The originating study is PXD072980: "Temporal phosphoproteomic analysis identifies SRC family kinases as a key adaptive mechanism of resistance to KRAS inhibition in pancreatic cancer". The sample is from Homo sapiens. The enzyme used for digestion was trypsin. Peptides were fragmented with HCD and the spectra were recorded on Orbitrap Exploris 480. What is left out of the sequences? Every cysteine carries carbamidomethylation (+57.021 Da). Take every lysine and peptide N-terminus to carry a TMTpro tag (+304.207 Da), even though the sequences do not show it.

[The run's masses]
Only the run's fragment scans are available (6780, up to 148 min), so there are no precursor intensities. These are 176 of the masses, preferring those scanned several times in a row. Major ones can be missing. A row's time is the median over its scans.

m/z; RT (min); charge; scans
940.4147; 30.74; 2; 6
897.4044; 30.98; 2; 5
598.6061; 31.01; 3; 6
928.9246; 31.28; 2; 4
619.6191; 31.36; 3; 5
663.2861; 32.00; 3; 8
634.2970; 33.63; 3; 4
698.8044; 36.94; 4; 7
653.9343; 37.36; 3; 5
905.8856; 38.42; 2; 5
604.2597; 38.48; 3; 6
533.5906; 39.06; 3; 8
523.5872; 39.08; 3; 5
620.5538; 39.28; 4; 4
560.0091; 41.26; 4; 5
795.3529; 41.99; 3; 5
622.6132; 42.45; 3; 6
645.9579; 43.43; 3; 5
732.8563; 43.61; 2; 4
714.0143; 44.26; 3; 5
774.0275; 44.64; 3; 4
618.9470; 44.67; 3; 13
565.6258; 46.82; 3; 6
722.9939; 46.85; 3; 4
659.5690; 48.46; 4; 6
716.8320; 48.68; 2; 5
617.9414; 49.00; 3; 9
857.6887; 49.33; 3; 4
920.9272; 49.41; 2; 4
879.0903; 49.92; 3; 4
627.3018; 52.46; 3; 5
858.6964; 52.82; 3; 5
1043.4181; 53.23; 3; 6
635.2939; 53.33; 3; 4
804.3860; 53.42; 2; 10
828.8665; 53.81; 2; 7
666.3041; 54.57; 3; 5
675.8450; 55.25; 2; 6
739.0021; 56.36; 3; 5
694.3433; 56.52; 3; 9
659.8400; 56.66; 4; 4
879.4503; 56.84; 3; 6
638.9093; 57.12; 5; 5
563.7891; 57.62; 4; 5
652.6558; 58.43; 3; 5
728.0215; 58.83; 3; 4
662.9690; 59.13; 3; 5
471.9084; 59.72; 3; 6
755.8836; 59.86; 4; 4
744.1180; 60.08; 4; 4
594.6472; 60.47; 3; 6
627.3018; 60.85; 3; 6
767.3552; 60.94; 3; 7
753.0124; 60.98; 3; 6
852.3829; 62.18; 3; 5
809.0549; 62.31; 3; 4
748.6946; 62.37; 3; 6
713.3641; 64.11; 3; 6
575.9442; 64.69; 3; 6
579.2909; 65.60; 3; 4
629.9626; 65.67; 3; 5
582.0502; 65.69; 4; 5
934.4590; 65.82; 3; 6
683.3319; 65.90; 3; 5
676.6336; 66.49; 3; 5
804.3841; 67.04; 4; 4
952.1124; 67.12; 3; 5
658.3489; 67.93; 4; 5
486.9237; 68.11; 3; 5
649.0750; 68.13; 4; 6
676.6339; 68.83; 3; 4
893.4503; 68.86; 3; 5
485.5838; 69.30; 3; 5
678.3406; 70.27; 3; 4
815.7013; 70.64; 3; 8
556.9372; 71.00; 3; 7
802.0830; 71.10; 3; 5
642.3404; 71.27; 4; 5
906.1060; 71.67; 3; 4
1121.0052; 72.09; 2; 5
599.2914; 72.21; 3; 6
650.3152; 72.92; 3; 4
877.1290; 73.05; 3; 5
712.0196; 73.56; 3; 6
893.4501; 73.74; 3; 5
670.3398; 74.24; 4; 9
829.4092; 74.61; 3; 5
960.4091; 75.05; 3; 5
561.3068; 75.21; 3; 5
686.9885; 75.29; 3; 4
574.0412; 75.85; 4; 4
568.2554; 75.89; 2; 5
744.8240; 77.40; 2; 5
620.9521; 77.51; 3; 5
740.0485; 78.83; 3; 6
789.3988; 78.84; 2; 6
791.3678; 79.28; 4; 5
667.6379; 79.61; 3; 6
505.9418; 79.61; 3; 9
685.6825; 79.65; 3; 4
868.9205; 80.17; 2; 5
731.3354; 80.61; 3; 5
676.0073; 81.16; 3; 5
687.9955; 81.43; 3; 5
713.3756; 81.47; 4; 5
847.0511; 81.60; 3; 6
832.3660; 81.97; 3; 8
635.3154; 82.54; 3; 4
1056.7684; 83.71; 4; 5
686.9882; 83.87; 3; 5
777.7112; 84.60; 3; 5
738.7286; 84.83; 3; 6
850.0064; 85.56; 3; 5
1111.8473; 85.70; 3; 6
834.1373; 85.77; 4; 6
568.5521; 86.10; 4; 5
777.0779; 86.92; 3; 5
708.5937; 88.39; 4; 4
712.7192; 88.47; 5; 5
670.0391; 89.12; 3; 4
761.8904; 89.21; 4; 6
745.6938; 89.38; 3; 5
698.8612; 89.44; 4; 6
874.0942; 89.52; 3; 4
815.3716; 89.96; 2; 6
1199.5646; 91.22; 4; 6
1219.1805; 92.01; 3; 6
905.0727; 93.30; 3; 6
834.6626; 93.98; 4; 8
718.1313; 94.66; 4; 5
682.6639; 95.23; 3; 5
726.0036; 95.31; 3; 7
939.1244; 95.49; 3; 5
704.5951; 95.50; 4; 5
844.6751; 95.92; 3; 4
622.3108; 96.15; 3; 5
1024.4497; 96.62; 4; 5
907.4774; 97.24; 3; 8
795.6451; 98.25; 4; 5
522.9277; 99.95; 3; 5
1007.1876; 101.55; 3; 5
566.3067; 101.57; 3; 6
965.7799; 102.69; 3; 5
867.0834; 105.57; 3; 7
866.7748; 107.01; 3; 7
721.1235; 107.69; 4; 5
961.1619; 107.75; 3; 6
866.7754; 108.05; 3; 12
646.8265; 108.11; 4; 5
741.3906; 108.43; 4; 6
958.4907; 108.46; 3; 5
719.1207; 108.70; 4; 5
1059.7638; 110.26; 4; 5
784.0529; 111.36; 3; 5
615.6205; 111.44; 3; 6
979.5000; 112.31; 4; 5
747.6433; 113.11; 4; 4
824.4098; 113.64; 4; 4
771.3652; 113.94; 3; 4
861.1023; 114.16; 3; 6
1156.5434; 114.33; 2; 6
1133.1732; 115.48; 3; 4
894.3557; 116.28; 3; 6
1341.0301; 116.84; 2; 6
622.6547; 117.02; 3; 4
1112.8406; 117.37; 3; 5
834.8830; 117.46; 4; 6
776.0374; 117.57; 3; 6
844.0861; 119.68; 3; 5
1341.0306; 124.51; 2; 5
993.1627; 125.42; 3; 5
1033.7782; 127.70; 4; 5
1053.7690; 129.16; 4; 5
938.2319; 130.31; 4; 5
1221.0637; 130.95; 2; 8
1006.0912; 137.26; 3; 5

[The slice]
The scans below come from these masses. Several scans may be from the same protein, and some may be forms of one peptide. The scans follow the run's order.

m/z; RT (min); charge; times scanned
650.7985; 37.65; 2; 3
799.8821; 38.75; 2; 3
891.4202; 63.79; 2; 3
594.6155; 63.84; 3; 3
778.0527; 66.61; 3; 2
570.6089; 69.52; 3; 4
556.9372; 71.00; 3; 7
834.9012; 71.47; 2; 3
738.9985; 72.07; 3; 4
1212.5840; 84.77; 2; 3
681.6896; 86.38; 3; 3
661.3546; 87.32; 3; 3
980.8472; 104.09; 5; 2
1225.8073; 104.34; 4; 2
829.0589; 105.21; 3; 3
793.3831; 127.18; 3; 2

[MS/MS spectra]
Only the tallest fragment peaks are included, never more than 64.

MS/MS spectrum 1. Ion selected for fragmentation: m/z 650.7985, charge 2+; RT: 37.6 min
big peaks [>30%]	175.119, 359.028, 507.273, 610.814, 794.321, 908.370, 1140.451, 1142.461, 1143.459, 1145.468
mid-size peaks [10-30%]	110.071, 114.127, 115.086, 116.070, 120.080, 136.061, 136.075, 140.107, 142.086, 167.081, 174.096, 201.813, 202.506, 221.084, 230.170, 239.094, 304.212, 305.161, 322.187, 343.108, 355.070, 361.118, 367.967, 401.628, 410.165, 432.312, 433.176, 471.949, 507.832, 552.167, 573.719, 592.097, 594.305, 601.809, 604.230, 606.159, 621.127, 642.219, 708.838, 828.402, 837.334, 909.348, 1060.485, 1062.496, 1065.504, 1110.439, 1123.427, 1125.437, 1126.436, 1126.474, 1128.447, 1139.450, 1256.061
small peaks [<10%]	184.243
Interpreted peaks: 175.119 y1, 322.187 y2, 794.321 y6, 909.348 y7, 507.273 b2, 594.305 b3, 837.334 b4, 908.370 b5, 1126.474 b7, 305.161 y2-NH3, 601.809 precursor-H3PO4++, 120.080 Imm-F, 136.075 Imm-Y
Ranking:
* SDSY(+79.97)AAFR 99%
From: Protein Shroom3 (SHROOM3, Q8TF72)

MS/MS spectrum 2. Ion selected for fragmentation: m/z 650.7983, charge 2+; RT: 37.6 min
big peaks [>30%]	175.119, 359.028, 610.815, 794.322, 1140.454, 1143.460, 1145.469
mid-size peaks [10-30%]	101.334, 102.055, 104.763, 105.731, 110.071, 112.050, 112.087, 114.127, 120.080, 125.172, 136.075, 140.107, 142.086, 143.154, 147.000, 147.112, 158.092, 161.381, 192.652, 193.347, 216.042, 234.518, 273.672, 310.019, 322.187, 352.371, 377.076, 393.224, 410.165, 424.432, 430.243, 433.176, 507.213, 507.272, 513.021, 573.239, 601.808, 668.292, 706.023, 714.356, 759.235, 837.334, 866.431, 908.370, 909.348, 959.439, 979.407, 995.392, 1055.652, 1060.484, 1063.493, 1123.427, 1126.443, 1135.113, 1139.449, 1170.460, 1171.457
Same precursor as scan 1 and at about the same time. The peaks in common include scan 1's b2, b4, b5, y1, y2, y6 and y7.
Interpreted peaks: 175.119 y1, 322.187 y2, 393.224 y3, 794.322 y6, 909.348 y7, 507.272 b2, 837.334 b4, 908.370 b5, 979.407 b6, 158.092 y1-NH3, 601.808 precursor-H3PO4++, 112.087 Imm-R-NH3, 120.080 Imm-F, 136.075 Imm-Y, 216.042 Imm-Y(ph)
Ranking:
* SDSY(+79.97)AAFR 99%
From: Protein Shroom3 (SHROOM3, Q8TF72)

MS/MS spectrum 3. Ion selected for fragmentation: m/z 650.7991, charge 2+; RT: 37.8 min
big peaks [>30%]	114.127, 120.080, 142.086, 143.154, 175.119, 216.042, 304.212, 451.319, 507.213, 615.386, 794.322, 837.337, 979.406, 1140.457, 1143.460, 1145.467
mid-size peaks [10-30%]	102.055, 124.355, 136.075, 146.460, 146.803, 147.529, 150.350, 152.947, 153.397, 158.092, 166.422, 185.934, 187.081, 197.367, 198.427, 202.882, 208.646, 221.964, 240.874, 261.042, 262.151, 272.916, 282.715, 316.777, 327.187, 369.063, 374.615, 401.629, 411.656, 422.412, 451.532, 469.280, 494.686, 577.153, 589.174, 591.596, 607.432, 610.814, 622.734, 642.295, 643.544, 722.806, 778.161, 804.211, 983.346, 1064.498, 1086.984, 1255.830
Same precursor as scan 1 and at about the same time. Recurring here: scan 1's b4, y1 and y6.
Interpreted peaks: 175.119 y1, 794.322 y6, 837.337 b4, 979.406 b6, 158.092 y1-NH3, 642.295 precursor-NH3++, 120.080 Imm-F, 136.075 Imm-Y, 216.042 Imm-Y(ph)
Ranking:
* SDSY(+79.97)AAFR 95%
From: Protein Shroom3 (SHROOM3, Q8TF72)

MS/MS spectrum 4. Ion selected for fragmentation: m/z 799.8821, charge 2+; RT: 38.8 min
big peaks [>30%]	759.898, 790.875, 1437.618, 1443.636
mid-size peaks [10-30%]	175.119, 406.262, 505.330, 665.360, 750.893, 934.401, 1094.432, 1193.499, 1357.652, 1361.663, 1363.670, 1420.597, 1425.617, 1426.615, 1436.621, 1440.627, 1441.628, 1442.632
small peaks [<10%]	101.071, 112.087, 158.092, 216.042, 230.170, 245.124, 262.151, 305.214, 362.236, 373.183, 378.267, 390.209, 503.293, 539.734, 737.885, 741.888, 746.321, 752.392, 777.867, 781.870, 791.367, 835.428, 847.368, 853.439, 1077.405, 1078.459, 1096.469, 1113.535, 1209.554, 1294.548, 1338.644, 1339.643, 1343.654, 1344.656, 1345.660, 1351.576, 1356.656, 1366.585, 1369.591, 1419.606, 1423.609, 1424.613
Interpreted peaks: 175.119 y1, 262.151 y2, 390.209 y3, 503.293 y4, 746.321 y5, 847.368 y6, 934.401 y7, 1094.432 y8, 1193.499 y9, 406.262 b1, 505.330 b2, 665.360 b3, 752.392 b4, 853.439 b5, 1096.469 b6, 1209.554 b7, 158.092 y1-NH3, 245.124 y2-NH3, 373.183 y3-NH3, 1077.405 y8-NH3, 835.428 b5-H2O, 1078.459 b6-H2O, 378.267 a1, 750.893 precursor-H3PO4++, 790.875 precursor-H2O++, 791.367 precursor-NH3++, 101.071 Imm-Q, 112.087 Imm-R-NH3, 216.042 Imm-Y(ph), 305.214 tag ion
Ranking:
* TVCSTY(+79.97)LQSR 99%
From: Homeodomain-interacting protein kinase 3 (HIPK3, Q9H422)

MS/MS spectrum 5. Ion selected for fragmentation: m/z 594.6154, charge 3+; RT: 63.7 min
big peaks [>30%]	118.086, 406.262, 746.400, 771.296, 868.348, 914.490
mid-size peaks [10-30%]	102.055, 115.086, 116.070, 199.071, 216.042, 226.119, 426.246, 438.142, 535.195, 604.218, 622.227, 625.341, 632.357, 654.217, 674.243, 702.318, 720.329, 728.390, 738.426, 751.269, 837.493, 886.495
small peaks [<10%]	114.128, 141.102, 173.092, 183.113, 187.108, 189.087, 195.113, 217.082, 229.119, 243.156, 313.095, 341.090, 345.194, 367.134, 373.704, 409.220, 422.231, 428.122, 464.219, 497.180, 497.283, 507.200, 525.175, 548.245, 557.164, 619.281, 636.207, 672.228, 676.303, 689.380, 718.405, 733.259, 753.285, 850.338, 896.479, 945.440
Interpreted peaks: 118.086 y1, 674.243 y5, 771.296 y6, 868.348 y7, 406.262 b1, 632.357 b3, 689.380 b4, 746.400 b5, 914.490 b7, 229.119 y2-H2O, 753.285 y6-H2O, 850.338 y7-H2O, 728.390 b5-H2O, 896.479 b7-H2O, 718.405 a5, 886.495 a7, 189.087 internal SE-CO, 195.113 internal PP, 199.071 internal SE-H2O, 217.082 internal SE, 226.119 internal GPA, 313.095 internal PY(+79.97)-CO, 341.090 internal PY(+79.97), 428.122 internal PY(+79.97)S, 438.142 internal PPY(+79.97), 525.175 internal PPY(+79.97)S, 535.195 internal PPPY(+79.97), 557.164 internal PY(+79.97)SE, 622.227 internal PPPY(+79.97)S, 654.217 internal PPY(+79.97)SE, 751.269 internal PPPY(+79.97)SE, 102.055 Imm-E, 216.042 Imm-Y(ph)
Ranking:
* TPEGGPAPPPY(+79.97)SEV 99%
From: Lysosomal-associated transmembrane protein 5 (LAPTM5, Q13571)

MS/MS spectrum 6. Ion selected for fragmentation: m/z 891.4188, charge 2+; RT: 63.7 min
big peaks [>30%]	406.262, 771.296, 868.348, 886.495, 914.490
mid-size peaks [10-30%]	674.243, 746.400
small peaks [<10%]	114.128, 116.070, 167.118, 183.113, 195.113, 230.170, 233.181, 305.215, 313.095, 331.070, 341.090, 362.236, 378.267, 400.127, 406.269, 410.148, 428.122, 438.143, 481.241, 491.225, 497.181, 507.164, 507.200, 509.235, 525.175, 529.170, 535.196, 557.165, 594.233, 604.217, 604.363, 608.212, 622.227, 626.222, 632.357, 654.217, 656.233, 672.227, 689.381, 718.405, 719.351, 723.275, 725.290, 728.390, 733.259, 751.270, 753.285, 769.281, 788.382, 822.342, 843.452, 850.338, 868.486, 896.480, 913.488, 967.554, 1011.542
Same neutral mass as scan 5, in a different charge state and at about the same time. The peaks in common include that scan's b1, b3, b4, b5, b7, y5, y6 and y7.
Interpreted peaks: 674.243 y5, 771.296 y6, 868.348 y7, 406.262 b1, 632.357 b3, 689.381 b4, 746.400 b5, 843.452 b6, 914.490 b7, 1011.542 b8, 656.233 y5-H2O, 753.285 y6-H2O, 850.338 y7-H2O, 728.390 b5-H2O, 896.480 b7-H2O, 378.267 a1, 604.363 a3, 718.405 a5, 886.495 a7, 167.118 internal PP-CO, 195.113 internal PP, 313.095 internal PY(+79.97)-CO, 331.070 internal Y(+79.97)S, 341.090 internal PY(+79.97), 428.122 internal PY(+79.97)S, 438.143 internal PPY(+79.97), 509.235 internal PEGGPA, 525.175 internal PPY(+79.97)S, 535.196 internal PPPY(+79.97), 557.165 internal PY(+79.97)SE, 622.227 internal PPPY(+79.97)S, 654.217 internal PPY(+79.97)SE, 751.270 internal PPPY(+79.97)SE, 305.215 tag ion
Ranking:
* TPEGGPAPPPY(+79.97)SEV 99%
From: Lysosomal-associated transmembrane protein 5 (LAPTM5, Q13571)

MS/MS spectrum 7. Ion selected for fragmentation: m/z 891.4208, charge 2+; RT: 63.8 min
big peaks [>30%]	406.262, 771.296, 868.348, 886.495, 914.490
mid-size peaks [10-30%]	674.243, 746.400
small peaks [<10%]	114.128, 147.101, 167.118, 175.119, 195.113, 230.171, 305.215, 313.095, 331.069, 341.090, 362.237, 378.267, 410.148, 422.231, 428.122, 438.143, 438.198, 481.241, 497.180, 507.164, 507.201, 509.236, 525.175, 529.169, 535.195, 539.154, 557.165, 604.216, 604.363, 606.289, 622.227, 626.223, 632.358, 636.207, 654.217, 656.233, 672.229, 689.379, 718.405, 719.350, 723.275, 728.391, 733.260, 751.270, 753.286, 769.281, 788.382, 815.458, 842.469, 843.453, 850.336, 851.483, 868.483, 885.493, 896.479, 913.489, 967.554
The same neutral mass as scan 5, in a different charge state and at about the same time. Shared peaks include scan 5's b1, b3, b4, b5, b7, y5, y6 and y7.
Interpreted peaks: 674.243 y5, 771.296 y6, 868.348 y7, 406.262 b1, 632.358 b3, 689.379 b4, 746.400 b5, 843.453 b6, 914.490 b7, 656.233 y5-H2O, 753.286 y6-H2O, 850.336 y7-H2O, 728.391 b5-H2O, 896.479 b7-H2O, 378.267 a1, 604.363 a3, 718.405 a5, 815.458 a6, 886.495 a7, 167.118 internal PP-CO, 195.113 internal PP, 313.095 internal PY(+79.97)-CO, 331.069 internal Y(+79.97)S, 341.090 internal PY(+79.97), 428.122 internal PY(+79.97)S, 438.143 internal PPY(+79.97), 438.198 internal PEGGP, 509.236 internal PEGGPA, 525.175 internal PPY(+79.97)S, 535.195 internal PPPY(+79.97), 557.165 internal PY(+79.97)SE, 622.227 internal PPPY(+79.97)S, 654.217 internal PPY(+79.97)SE, 751.270 internal PPPY(+79.97)SE, 305.215 tag ion
Ranking:
* TPEGGPAPPPY(+79.97)SEV 99%
From: Lysosomal-associated transmembrane protein 5 (LAPTM5, Q13571)

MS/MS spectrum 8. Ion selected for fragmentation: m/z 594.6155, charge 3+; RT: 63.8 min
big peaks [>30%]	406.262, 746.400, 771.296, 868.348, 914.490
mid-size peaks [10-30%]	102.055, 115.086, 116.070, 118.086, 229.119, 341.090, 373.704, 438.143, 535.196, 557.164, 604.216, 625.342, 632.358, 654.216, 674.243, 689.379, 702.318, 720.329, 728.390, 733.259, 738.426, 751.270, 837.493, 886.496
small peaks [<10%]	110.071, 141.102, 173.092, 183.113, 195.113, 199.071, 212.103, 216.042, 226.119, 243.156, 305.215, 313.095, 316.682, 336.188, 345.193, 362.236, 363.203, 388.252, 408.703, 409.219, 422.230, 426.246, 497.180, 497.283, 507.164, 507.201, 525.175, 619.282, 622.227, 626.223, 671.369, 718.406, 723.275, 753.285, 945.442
The same precursor as scan 5 and at about the same time. Shared peaks include that scan's b3, b4, b5, b7, y1, y5, y6 and y7.
Interpreted peaks: 118.086 y1, 674.243 y5, 771.296 y6, 868.348 y7, 406.262 b1, 632.358 b3, 689.379 b4, 746.400 b5, 914.490 b7, 229.119 y2-H2O, 753.285 y6-H2O, 671.369 b4-H2O, 728.390 b5-H2O, 718.406 a5, 886.496 a7, 195.113 internal PP, 212.103 internal GGP, 226.119 internal GPA, 313.095 internal PY(+79.97)-CO, 341.090 internal PY(+79.97), 363.203 internal PAPP, 438.143 internal PPY(+79.97), 525.175 internal PPY(+79.97)S, 535.196 internal PPPY(+79.97), 557.164 internal PY(+79.97)SE, 622.227 internal PPPY(+79.97)S, 654.216 internal PPY(+79.97)SE, 751.270 internal PPPY(+79.97)SE, 102.055 Imm-E, 216.042 Imm-Y(ph), 305.215 tag ion
Ranking:
* TPEGGPAPPPY(+79.97)SEV 98%
From: Lysosomal-associated transmembrane protein 5 (LAPTM5, Q13571)

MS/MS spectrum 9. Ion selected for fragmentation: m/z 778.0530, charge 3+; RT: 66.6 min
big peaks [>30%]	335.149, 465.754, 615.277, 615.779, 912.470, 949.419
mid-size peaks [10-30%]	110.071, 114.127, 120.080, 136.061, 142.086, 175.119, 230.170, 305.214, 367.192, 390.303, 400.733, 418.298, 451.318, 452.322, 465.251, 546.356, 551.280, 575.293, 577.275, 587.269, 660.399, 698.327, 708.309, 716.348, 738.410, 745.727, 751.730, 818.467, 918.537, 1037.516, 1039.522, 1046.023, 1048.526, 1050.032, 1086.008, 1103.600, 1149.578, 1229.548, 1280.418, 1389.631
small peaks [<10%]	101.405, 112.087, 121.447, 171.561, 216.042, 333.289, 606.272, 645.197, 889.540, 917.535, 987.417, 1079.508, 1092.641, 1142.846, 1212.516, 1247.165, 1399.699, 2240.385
Interpreted peaks: 175.119 y1, 335.149 y2, 577.275 y4, 367.192 y5++, 465.251 y7++, 1229.548 y9, 615.277 y9++, 708.309 y11++, 418.298 b1, 546.356 b2, 660.399 b3, 818.467 b5, 917.535 b6, 1103.600 b8, 1079.508 b16++, 716.348 y5-NH3, 912.470 y7-NH3, 1212.516 y9-NH3, 606.272 y9-H2O++, 949.419 y16-NH3++, 390.303 a1, 889.540 a6, 112.087 Imm-R-NH3, 216.042 Imm-Y(ph), 305.214 tag ion, 615.779 y9++ M+1
Ranking:
* LQNTGVADGY(+79.97)PVRLECR 99%
From: Palladin (PALLD, Q8WX93)

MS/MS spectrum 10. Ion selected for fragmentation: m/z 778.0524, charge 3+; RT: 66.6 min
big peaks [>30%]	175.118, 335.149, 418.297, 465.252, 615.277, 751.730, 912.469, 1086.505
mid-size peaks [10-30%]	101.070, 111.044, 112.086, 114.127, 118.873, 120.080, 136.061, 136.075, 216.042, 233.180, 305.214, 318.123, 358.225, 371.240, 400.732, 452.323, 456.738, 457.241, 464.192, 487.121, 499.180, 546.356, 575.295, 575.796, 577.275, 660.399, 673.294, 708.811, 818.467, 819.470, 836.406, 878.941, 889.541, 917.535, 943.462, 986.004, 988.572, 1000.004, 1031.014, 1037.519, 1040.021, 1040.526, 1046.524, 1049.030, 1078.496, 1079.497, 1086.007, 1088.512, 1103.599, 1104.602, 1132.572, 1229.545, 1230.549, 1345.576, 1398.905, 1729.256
The same precursor as scan 9 and at about the same time. Recurring here: that scan's b6, b8, y1, y2, y4, y7++, y9 and y9++.
Interpreted peaks: 175.118 y1, 335.149 y2, 464.192 y3, 577.275 y4, 465.252 y7++, 1229.545 y9, 615.277 y9++, 418.297 b1, 546.356 b2, 660.399 b3, 818.467 b5, 917.535 b6, 988.572 b7, 1103.599 b8, 318.123 y2-NH3, 912.469 y7-NH3, 456.738 y7-NH3++, 889.541 a6, 487.121 internal ADGY(+79.97), 101.070 Imm-Q, 112.086 Imm-R-NH3, 136.075 Imm-Y, 216.042 Imm-Y(ph), 305.214 tag ion, 1104.602 b8 M+1
Ranking:
* LQNTGVADGY(+79.97)PVRLECR 99%
From: Palladin (PALLD, Q8WX93)

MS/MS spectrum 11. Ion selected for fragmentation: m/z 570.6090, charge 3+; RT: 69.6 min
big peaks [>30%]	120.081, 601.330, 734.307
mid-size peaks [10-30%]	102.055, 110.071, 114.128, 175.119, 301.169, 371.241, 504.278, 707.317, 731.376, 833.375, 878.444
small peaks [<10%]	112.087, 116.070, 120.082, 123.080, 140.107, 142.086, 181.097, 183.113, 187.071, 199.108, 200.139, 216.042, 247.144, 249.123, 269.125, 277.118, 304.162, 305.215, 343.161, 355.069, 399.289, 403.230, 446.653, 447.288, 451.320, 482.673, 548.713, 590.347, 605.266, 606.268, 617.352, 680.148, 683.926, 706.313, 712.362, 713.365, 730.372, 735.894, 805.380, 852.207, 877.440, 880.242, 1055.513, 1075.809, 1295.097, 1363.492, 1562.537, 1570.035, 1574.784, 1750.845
Interpreted peaks: 175.119 y1, 304.162 y2, 403.230 y3, 504.278 y4, 601.330 y5, 301.169 y5++, 730.372 y6, 877.440 y7, 605.266 b2, 734.307 b3, 833.375 b4, 712.362 y6-H2O, 706.313 a3, 805.380 a4, 181.097 internal PT-H2O, 187.071 internal GE, 199.108 internal PT, 247.144 internal VF, 249.123 internal FE-CO, 277.118 internal FE, 102.055 Imm-E, 112.087 Imm-R-NH3, 120.081 Imm-F, 216.042 Imm-Y(ph), 305.215 tag ion
Ranking:
* Y(+79.97)GEVFEPTVER 99%
From: Tyrosine-protein kinase receptor UFO (AXL, P30530)

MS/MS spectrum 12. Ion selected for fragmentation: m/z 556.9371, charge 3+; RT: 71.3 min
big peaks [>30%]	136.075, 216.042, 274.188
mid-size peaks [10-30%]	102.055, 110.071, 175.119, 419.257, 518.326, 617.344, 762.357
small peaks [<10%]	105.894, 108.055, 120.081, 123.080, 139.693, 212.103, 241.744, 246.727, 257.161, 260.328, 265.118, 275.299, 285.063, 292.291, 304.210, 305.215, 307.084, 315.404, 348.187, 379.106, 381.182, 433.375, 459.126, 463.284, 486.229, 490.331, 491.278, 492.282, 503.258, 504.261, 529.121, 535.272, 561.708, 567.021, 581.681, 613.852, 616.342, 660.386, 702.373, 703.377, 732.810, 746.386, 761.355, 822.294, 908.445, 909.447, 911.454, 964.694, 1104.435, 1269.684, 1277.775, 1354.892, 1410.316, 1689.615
Interpreted peaks: 175.119 y1, 274.188 y2, 503.258 y4, 616.342 y5, 908.445 y7, 419.257 b1, 518.326 b2, 761.355 b3, 257.161 y2-NH3, 486.229 y4-NH3, 490.331 a2, 102.055 Imm-E, 136.075 Imm-Y, 216.042 Imm-Y(ph), 305.215 tag ion
Ranking:
* NVY(+79.97)YELNDVR 99%
From: Sickle tail protein homolog (KIAA1217, Q5T5P2)

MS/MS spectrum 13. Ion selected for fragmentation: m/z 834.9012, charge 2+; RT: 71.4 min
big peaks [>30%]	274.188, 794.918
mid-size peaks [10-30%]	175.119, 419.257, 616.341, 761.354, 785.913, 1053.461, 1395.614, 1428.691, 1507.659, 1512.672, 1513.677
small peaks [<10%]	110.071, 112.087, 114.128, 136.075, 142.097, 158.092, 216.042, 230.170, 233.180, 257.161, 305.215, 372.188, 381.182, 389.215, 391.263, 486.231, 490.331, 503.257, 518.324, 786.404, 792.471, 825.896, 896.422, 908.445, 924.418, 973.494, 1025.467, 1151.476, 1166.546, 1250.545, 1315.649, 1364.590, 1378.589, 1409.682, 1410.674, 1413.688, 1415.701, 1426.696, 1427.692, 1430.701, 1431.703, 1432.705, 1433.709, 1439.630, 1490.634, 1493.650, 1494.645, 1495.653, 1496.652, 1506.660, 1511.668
Same neutral mass as scan 12, in a different charge state and at about the same time. Shared peaks include that scan's b1, b2, b3, y1, y2, y4, y5 and y7.
Interpreted peaks: 175.119 y1, 274.188 y2, 389.215 y3, 503.257 y4, 616.341 y5, 908.445 y7, 1151.476 y8, 1250.545 y9, 419.257 b1, 518.324 b2, 761.354 b3, 924.418 b4, 1053.461 b5, 1166.546 b6, 1395.614 b8, 158.092 y1-NH3, 257.161 y2-NH3, 372.188 y3-NH3, 486.231 y4-NH3, 1378.589 b8-NH3, 391.263 a1, 490.331 a2, 896.422 a4, 1025.467 a5, 785.913 precursor-H3PO4++, 825.896 precursor-H2O++, 112.087 Imm-R-NH3, 136.075 Imm-Y, 216.042 Imm-Y(ph), 305.215 tag ion
Ranking:
* NVY(+79.97)YELNDVR 99%
From: Sickle tail protein homolog (KIAA1217, Q5T5P2)

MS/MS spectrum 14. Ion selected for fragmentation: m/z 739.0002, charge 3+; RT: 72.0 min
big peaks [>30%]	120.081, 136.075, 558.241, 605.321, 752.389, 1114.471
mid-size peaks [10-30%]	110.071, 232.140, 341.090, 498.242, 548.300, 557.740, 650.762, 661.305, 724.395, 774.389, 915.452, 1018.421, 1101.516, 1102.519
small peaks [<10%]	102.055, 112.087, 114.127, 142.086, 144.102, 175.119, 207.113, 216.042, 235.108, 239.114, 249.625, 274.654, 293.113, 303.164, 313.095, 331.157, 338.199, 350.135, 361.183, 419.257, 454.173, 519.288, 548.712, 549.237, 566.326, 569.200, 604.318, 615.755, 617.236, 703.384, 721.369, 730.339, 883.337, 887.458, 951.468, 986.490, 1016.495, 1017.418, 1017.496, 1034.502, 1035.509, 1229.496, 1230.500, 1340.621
Interpreted peaks: 175.119 y1, 232.140 y2, 361.183 y3, 498.242 y4, 249.625 y4++, 661.305 y5, 331.157 y5++, 774.389 y6, 1017.418 y7, 1114.471 y8, 557.740 y8++, 1229.496 y9, 419.257 b1, 548.300 b2, 605.321 b3, 752.389 b4, 915.452 b5, 986.490 b6, 1101.516 b7, 724.395 a4, 887.458 a5, 207.113 internal YA-CO, 235.108 internal YA, 313.095 internal PY(+79.97)-CO, 341.090 internal PY(+79.97), 350.135 internal YAD, 454.173 internal PY(+79.97)L, 569.200 internal DPY(+79.97)L, 617.236 internal PY(+79.97)LY, 883.337 internal PY(+79.97)LYHE, 102.055 Imm-E, 110.071 Imm-H, 112.087 Imm-R-NH3, 120.081 Imm-F, 136.075 Imm-Y, 216.042 Imm-Y(ph), 1102.519 b7 M+1
Ranking:
* NEGFYADPY(+79.97)LYHEGR 99%
From: Sickle tail protein homolog (KIAA1217, Q5T5P2)

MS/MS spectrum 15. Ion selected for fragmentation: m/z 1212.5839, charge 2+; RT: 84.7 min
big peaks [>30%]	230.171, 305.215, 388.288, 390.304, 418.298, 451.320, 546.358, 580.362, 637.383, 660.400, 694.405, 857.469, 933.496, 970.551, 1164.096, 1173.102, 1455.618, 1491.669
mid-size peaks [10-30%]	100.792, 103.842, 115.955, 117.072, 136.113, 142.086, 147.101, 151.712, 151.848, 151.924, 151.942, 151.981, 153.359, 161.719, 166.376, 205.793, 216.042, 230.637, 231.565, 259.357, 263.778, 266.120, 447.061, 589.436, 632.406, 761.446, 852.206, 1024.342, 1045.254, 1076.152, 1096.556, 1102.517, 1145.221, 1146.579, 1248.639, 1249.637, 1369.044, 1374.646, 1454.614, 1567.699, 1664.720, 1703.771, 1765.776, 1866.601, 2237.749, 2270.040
Interpreted peaks: 451.320 y1, 580.362 y2, 637.383 y3, 694.405 y4, 857.469 y5, 970.551 y6, 1491.669 y9, 418.298 b1, 546.358 b2, 660.400 b3, 761.446 b4, 933.496 b6, 1096.556 b7, 1454.614 b9, 1567.699 b10, 390.304 a1, 632.406 a3, 216.042 Imm-Y(ph), 305.215 tag ion, 1455.618 b9 M+1
Ranking:
* IQNTGDYY(+79.97)DLYGGEK 70%
* IQNTGDY(+79.97)YDLYGGEK 25%
The peaks do not settle the modification site.
From: Tyrosine-protein phosphatase non-receptor type 11 (PTPN11, Q06124)

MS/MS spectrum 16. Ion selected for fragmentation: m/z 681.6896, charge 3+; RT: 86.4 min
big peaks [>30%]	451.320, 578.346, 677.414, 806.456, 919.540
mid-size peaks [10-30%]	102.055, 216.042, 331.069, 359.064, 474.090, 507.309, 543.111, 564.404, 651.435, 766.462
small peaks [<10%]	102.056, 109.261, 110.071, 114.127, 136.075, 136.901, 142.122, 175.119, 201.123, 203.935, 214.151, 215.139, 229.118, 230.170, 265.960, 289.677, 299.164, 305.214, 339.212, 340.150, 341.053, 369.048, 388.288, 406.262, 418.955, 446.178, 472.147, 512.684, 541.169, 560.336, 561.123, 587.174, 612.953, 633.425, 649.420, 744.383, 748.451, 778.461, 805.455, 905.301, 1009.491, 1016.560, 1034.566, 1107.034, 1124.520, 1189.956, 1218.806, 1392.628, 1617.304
Interpreted peaks: 451.320 y1, 564.404 y2, 651.435 y3, 766.462 y4, 1009.491 y5, 1124.520 y6, 406.262 b1, 507.309 b2, 578.346 b3, 677.414 b4, 806.456 b5, 919.540 b6, 1034.566 b7, 1392.628 b9, 633.425 y3-H2O, 748.451 y4-H2O, 560.336 b3-H2O, 1016.560 b7-H2O, 649.420 a4, 778.461 a5, 201.123 internal SL, 229.118 internal VE, 331.069 internal DY(+79.97)-CO, 359.064 internal DY(+79.97), 472.147 internal IDY(+79.97), 474.090 internal DY(+79.97)D, 561.123 internal DY(+79.97)DS, 587.174 internal IDY(+79.97)D, 102.055 Imm-E, 136.075 Imm-Y, 216.042 Imm-Y(ph), 305.214 tag ion
Ranking:
* TTAVEIDY(+79.97)DSLK 99%
From: FYN-binding protein 1 (FYB1, O15117)

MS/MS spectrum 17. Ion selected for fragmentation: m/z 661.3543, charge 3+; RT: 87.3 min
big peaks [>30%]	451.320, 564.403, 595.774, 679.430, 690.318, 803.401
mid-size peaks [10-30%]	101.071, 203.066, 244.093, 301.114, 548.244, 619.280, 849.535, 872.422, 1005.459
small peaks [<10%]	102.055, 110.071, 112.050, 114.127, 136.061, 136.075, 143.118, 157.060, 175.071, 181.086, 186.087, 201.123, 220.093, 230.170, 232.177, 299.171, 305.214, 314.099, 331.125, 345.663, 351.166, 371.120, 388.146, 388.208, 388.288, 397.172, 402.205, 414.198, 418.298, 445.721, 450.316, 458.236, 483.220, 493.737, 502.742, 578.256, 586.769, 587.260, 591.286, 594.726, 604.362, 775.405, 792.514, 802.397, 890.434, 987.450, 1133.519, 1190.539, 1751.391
Interpreted peaks: 451.320 y1, 564.403 y2, 679.430 y3, 792.514 y4, 849.535 y5, 548.244 b1, 619.280 b2, 690.318 b3, 803.401 b4, 890.434 b5, 1005.459 b6, 1133.519 b7, 1190.539 b8, 872.422 b5-H2O, 987.450 b6-H2O, 591.286 a2, 775.405 a4, 175.071 internal SD-CO, 186.087 internal QG, 201.123 internal LS, 203.066 internal SD, 244.093 internal DQ, 299.171 internal QGL, 301.114 internal DQG, 331.125 internal SDQ, 388.146 internal SDQG, 414.198 internal DQGL, 101.071 Imm-Q, 136.075 Imm-Y, 305.214 tag ion
Ranking:
* Y(+79.97)AALSDQGLDIK 99%
From: Palladin (PALLD, Q8WX93)

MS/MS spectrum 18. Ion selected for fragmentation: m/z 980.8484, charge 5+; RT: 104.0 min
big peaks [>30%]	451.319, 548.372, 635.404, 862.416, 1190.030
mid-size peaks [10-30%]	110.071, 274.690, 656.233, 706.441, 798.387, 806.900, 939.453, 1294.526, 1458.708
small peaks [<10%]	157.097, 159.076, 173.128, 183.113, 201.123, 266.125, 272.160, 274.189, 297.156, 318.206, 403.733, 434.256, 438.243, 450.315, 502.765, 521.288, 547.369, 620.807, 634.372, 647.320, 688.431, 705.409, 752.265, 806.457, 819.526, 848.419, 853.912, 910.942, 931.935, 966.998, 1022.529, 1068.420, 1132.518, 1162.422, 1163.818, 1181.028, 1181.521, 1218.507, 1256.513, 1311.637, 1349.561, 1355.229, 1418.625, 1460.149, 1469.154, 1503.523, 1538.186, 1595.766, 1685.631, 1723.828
Interpreted peaks: 451.319 y1, 548.372 y2, 274.690 y2++, 635.404 y3, 318.206 y3++, 706.441 y4, 819.526 y5, 434.256 b1, 521.288 b2, 634.372 b3, 705.409 b4, 806.457 b5, 1022.529 b7, 1311.637 b10, 1458.708 b11, 1595.766 b12, 798.387 b12++, 1723.828 b13, 862.416 b13++, 910.942 b14++, 939.453 b15++, 1132.518 b18++, 1190.030 b19++, 1418.625 b23++, 1469.154 b24++, 1256.513 b30+++, 1294.526 b31+++, 688.431 y4-H2O, 1181.028 b19-H2O++, 1181.521 b19-NH3++, 1460.149 b24-H2O++, 159.076 internal SA, 173.128 internal SL-CO, 183.113 internal SL-H2O, 201.123 internal SL, 266.125 internal HQ, 272.160 internal SLA, 656.233 internal PGPCED, 110.071 Imm-H
Ranking:
* ESLATSEMSAFHQPGPCEDPSCLTHGDYY(+79.97)DNLSLASPK 45%
* ESLATSEMSAFHQPGPCEDPSCLTHGDY(+79.97)YDNLSLASPK 45%
The peaks do not settle the modification site.
From: LIM domain-containing protein 1 (LIMD1, Q9UGP4)

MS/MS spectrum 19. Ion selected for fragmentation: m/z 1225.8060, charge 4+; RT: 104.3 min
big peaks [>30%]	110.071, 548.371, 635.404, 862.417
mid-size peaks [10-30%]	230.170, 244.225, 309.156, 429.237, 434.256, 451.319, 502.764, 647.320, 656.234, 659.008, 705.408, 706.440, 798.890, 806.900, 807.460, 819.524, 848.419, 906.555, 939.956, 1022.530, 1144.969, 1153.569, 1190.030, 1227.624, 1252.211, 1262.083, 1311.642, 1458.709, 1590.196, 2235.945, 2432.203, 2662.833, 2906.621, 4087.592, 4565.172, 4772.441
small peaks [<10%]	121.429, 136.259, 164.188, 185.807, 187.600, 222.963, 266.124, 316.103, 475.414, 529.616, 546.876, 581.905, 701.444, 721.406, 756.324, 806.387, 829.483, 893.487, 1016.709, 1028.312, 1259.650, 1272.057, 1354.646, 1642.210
Interpreted peaks: 451.319 y1, 548.371 y2, 635.404 y3, 706.440 y4, 819.524 y5, 906.555 y6, 434.256 b1, 705.408 b4, 893.487 b6, 1022.530 b7, 1153.569 b8, 1311.642 b10, 1458.709 b11, 862.417 b13++, 1190.030 b19++, 266.124 internal HQ, 656.234 internal PGPCED, 110.071 Imm-H
Ranking:
* ESLATSEMSAFHQPGPCEDPSCLTHGDYY(+79.97)DNLSLASPK 45%
* ESLATSEMSAFHQPGPCEDPSCLTHGDY(+79.97)YDNLSLASPK 40%
* something unlisted 15%
The peaks do not settle the modification site.
From: LIM domain-containing protein 1 (LIMD1, Q9UGP4)

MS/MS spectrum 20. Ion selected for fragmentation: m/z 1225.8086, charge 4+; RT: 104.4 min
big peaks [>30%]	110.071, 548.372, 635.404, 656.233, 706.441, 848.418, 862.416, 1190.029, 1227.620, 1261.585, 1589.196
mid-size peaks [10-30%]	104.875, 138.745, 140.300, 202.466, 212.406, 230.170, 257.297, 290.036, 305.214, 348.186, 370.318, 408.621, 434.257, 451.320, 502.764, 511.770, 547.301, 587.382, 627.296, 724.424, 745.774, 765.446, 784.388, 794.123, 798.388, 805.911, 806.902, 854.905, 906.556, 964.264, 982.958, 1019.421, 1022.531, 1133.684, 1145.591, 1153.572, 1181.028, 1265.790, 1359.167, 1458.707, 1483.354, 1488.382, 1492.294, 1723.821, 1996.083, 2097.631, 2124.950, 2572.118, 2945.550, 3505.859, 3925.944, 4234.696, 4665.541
Interpreted peaks: 451.320 y1, 548.372 y2, 635.404 y3, 706.441 y4, 906.556 y6, 1133.684 y8, 1261.585 y19++, 1589.196 y25++, 434.257 b1, 1022.531 b7, 1153.572 b8, 1458.707 b11, 798.388 b12++, 1723.821 b13, 862.416 b13++, 1190.029 b19++, 1181.028 b19-H2O++, 656.233 internal PGPCED, 110.071 Imm-H, 305.214 tag ion
Ranking:
* ESLATSEMSAFHQPGPCEDPSCLTHGDYY(+79.97)DNLSLASPK 50%
* ESLATSEMSAFHQPGPCEDPSCLTHGDY(+79.97)YDNLSLASPK 35%
The peaks do not settle the modification site.
From: LIM domain-containing protein 1 (LIMD1, Q9UGP4)

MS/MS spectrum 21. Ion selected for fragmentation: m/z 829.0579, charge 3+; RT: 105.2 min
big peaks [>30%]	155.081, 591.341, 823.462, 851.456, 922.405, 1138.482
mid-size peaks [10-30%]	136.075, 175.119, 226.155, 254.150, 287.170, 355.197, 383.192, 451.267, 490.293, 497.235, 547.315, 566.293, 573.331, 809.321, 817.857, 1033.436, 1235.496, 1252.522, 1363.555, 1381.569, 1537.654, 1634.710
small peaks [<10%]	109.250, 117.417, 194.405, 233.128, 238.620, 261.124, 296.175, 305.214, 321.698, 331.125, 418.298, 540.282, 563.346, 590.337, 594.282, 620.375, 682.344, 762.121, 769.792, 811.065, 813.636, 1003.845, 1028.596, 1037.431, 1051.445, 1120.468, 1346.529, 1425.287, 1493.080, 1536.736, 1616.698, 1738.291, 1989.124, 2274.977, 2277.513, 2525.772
Interpreted peaks: 175.119 y1, 451.267 y3, 566.293 y4, 809.321 y5, 922.405 y6, 1051.445 y7, 1138.482 y8, 1252.522 y9, 1381.569 y10, 1537.654 y12, 1634.710 y13, 817.857 y13++, 490.293 b2, 591.341 b3, 851.456 b5, 1033.436 y7-H2O, 1120.468 y8-H2O, 1235.496 y9-NH3, 1363.555 y10-H2O, 1616.698 y13-H2O, 573.331 b3-H2O, 563.346 a3, 823.462 a5, 155.081 internal PG, 233.128 internal PY-CO, 254.150 internal PGV, 261.124 internal PY, 331.125 internal ENS, 383.192 internal PGVE, 497.235 internal PGVEN, 136.075 Imm-Y, 305.214 tag ion
Ranking:
* GQTPYPGVENSEIY(+79.97)DYLR 99%
From: Tyrosine-protein kinase receptor UFO (AXL, P30530)

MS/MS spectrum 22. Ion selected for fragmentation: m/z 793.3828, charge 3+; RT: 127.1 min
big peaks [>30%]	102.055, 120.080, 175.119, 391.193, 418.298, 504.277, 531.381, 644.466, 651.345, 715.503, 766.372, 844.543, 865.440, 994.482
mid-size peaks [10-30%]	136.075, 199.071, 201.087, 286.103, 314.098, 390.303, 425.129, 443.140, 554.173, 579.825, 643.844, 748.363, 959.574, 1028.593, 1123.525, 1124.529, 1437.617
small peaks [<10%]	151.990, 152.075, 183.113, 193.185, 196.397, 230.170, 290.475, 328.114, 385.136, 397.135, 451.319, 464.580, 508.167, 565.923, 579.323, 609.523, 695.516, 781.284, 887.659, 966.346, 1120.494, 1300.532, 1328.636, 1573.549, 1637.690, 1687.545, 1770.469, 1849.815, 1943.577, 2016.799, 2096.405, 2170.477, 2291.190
Interpreted peaks: 175.119 y1, 391.193 y3, 504.277 y4, 651.345 y5, 766.372 y6, 865.440 y7, 994.482 y8, 1123.525 y9, 418.298 b1, 531.381 b2, 644.466 b3, 715.503 b4, 844.543 b5, 959.574 b6, 748.363 y6-H2O, 1028.593 b7-H3PO4, 390.303 a1, 201.087 internal AE, 102.055 Imm-E, 120.080 Imm-F, 1124.529 y9 M+1
Ranking:
* LLLAEDS(+79.97)EEEVDFLSER 99%
From: Mediator of DNA damage checkpoint protein 1 (MDC1, Q14676)

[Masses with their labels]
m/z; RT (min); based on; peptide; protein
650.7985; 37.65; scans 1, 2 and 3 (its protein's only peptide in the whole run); SDSY(+79.97)AAFR; SHROOM3 (rests on one peptide)
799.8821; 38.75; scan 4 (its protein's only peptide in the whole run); TVCSTY(+79.97)LQSR; HIPK3 (rests on one peptide)
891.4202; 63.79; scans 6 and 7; TPEGGPAPPPY(+79.97)SEV; LAPTM5
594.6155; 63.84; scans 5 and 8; TPEGGPAPPPY(+79.97)SEV; LAPTM5
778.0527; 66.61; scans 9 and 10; LQNTGVADGY(+79.97)PVRLECR; PALLD
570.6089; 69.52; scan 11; Y(+79.97)GEVFEPTVER; AXL
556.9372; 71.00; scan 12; NVY(+79.97)YELNDVR; KIAA1217
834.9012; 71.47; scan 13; NVY(+79.97)YELNDVR; KIAA1217
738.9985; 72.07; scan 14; NEGFYADPY(+79.97)LYHEGR; KIAA1217
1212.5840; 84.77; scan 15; IQNTGDYY(+79.97)DLYGGEK (site uncertain); PTPN11
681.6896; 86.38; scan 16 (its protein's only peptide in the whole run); TTAVEIDY(+79.97)DSLK; FYB1 (rests on one peptide)
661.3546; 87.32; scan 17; Y(+79.97)AALSDQGLDIK; PALLD
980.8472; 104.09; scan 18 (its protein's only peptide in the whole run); ESLATSEMSAFHQPGPCEDPSCLTHGDYY(+79.97)DNLSLASPK (site uncertain); LIMD1 (rests on one peptide)
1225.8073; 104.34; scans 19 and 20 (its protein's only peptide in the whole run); ESLATSEMSAFHQPGPCEDPSCLTHGDYY(+79.97)DNLSLASPK (site uncertain); LIMD1 (rests on one peptide)
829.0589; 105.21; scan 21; GQTPYPGVENSEIY(+79.97)DYLR; AXL
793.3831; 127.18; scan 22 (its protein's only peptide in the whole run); LLLAEDS(+79.97)EEEVDFLSER; MDC1 (rests on one peptide)

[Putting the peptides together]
- Scans 9, 10 and 17: 2 peptides of Palladin (PALLD, Q8WX93). These scans cover residues 1240-1256 and 1348-1359 of its 1383 residues.
- Scans 11 and 21: 2 peptides of Tyrosine-protein kinase receptor UFO (AXL, P30530). These scans cover residues 481-491 and 746-763 of its 894 residues.
- Scans 12, 13 and 14: 2 peptides of Sickle tail protein homolog (KIAA1217, Q5T5P2). These scans cover residues 242-251 and 389-403 of its 1943 residues.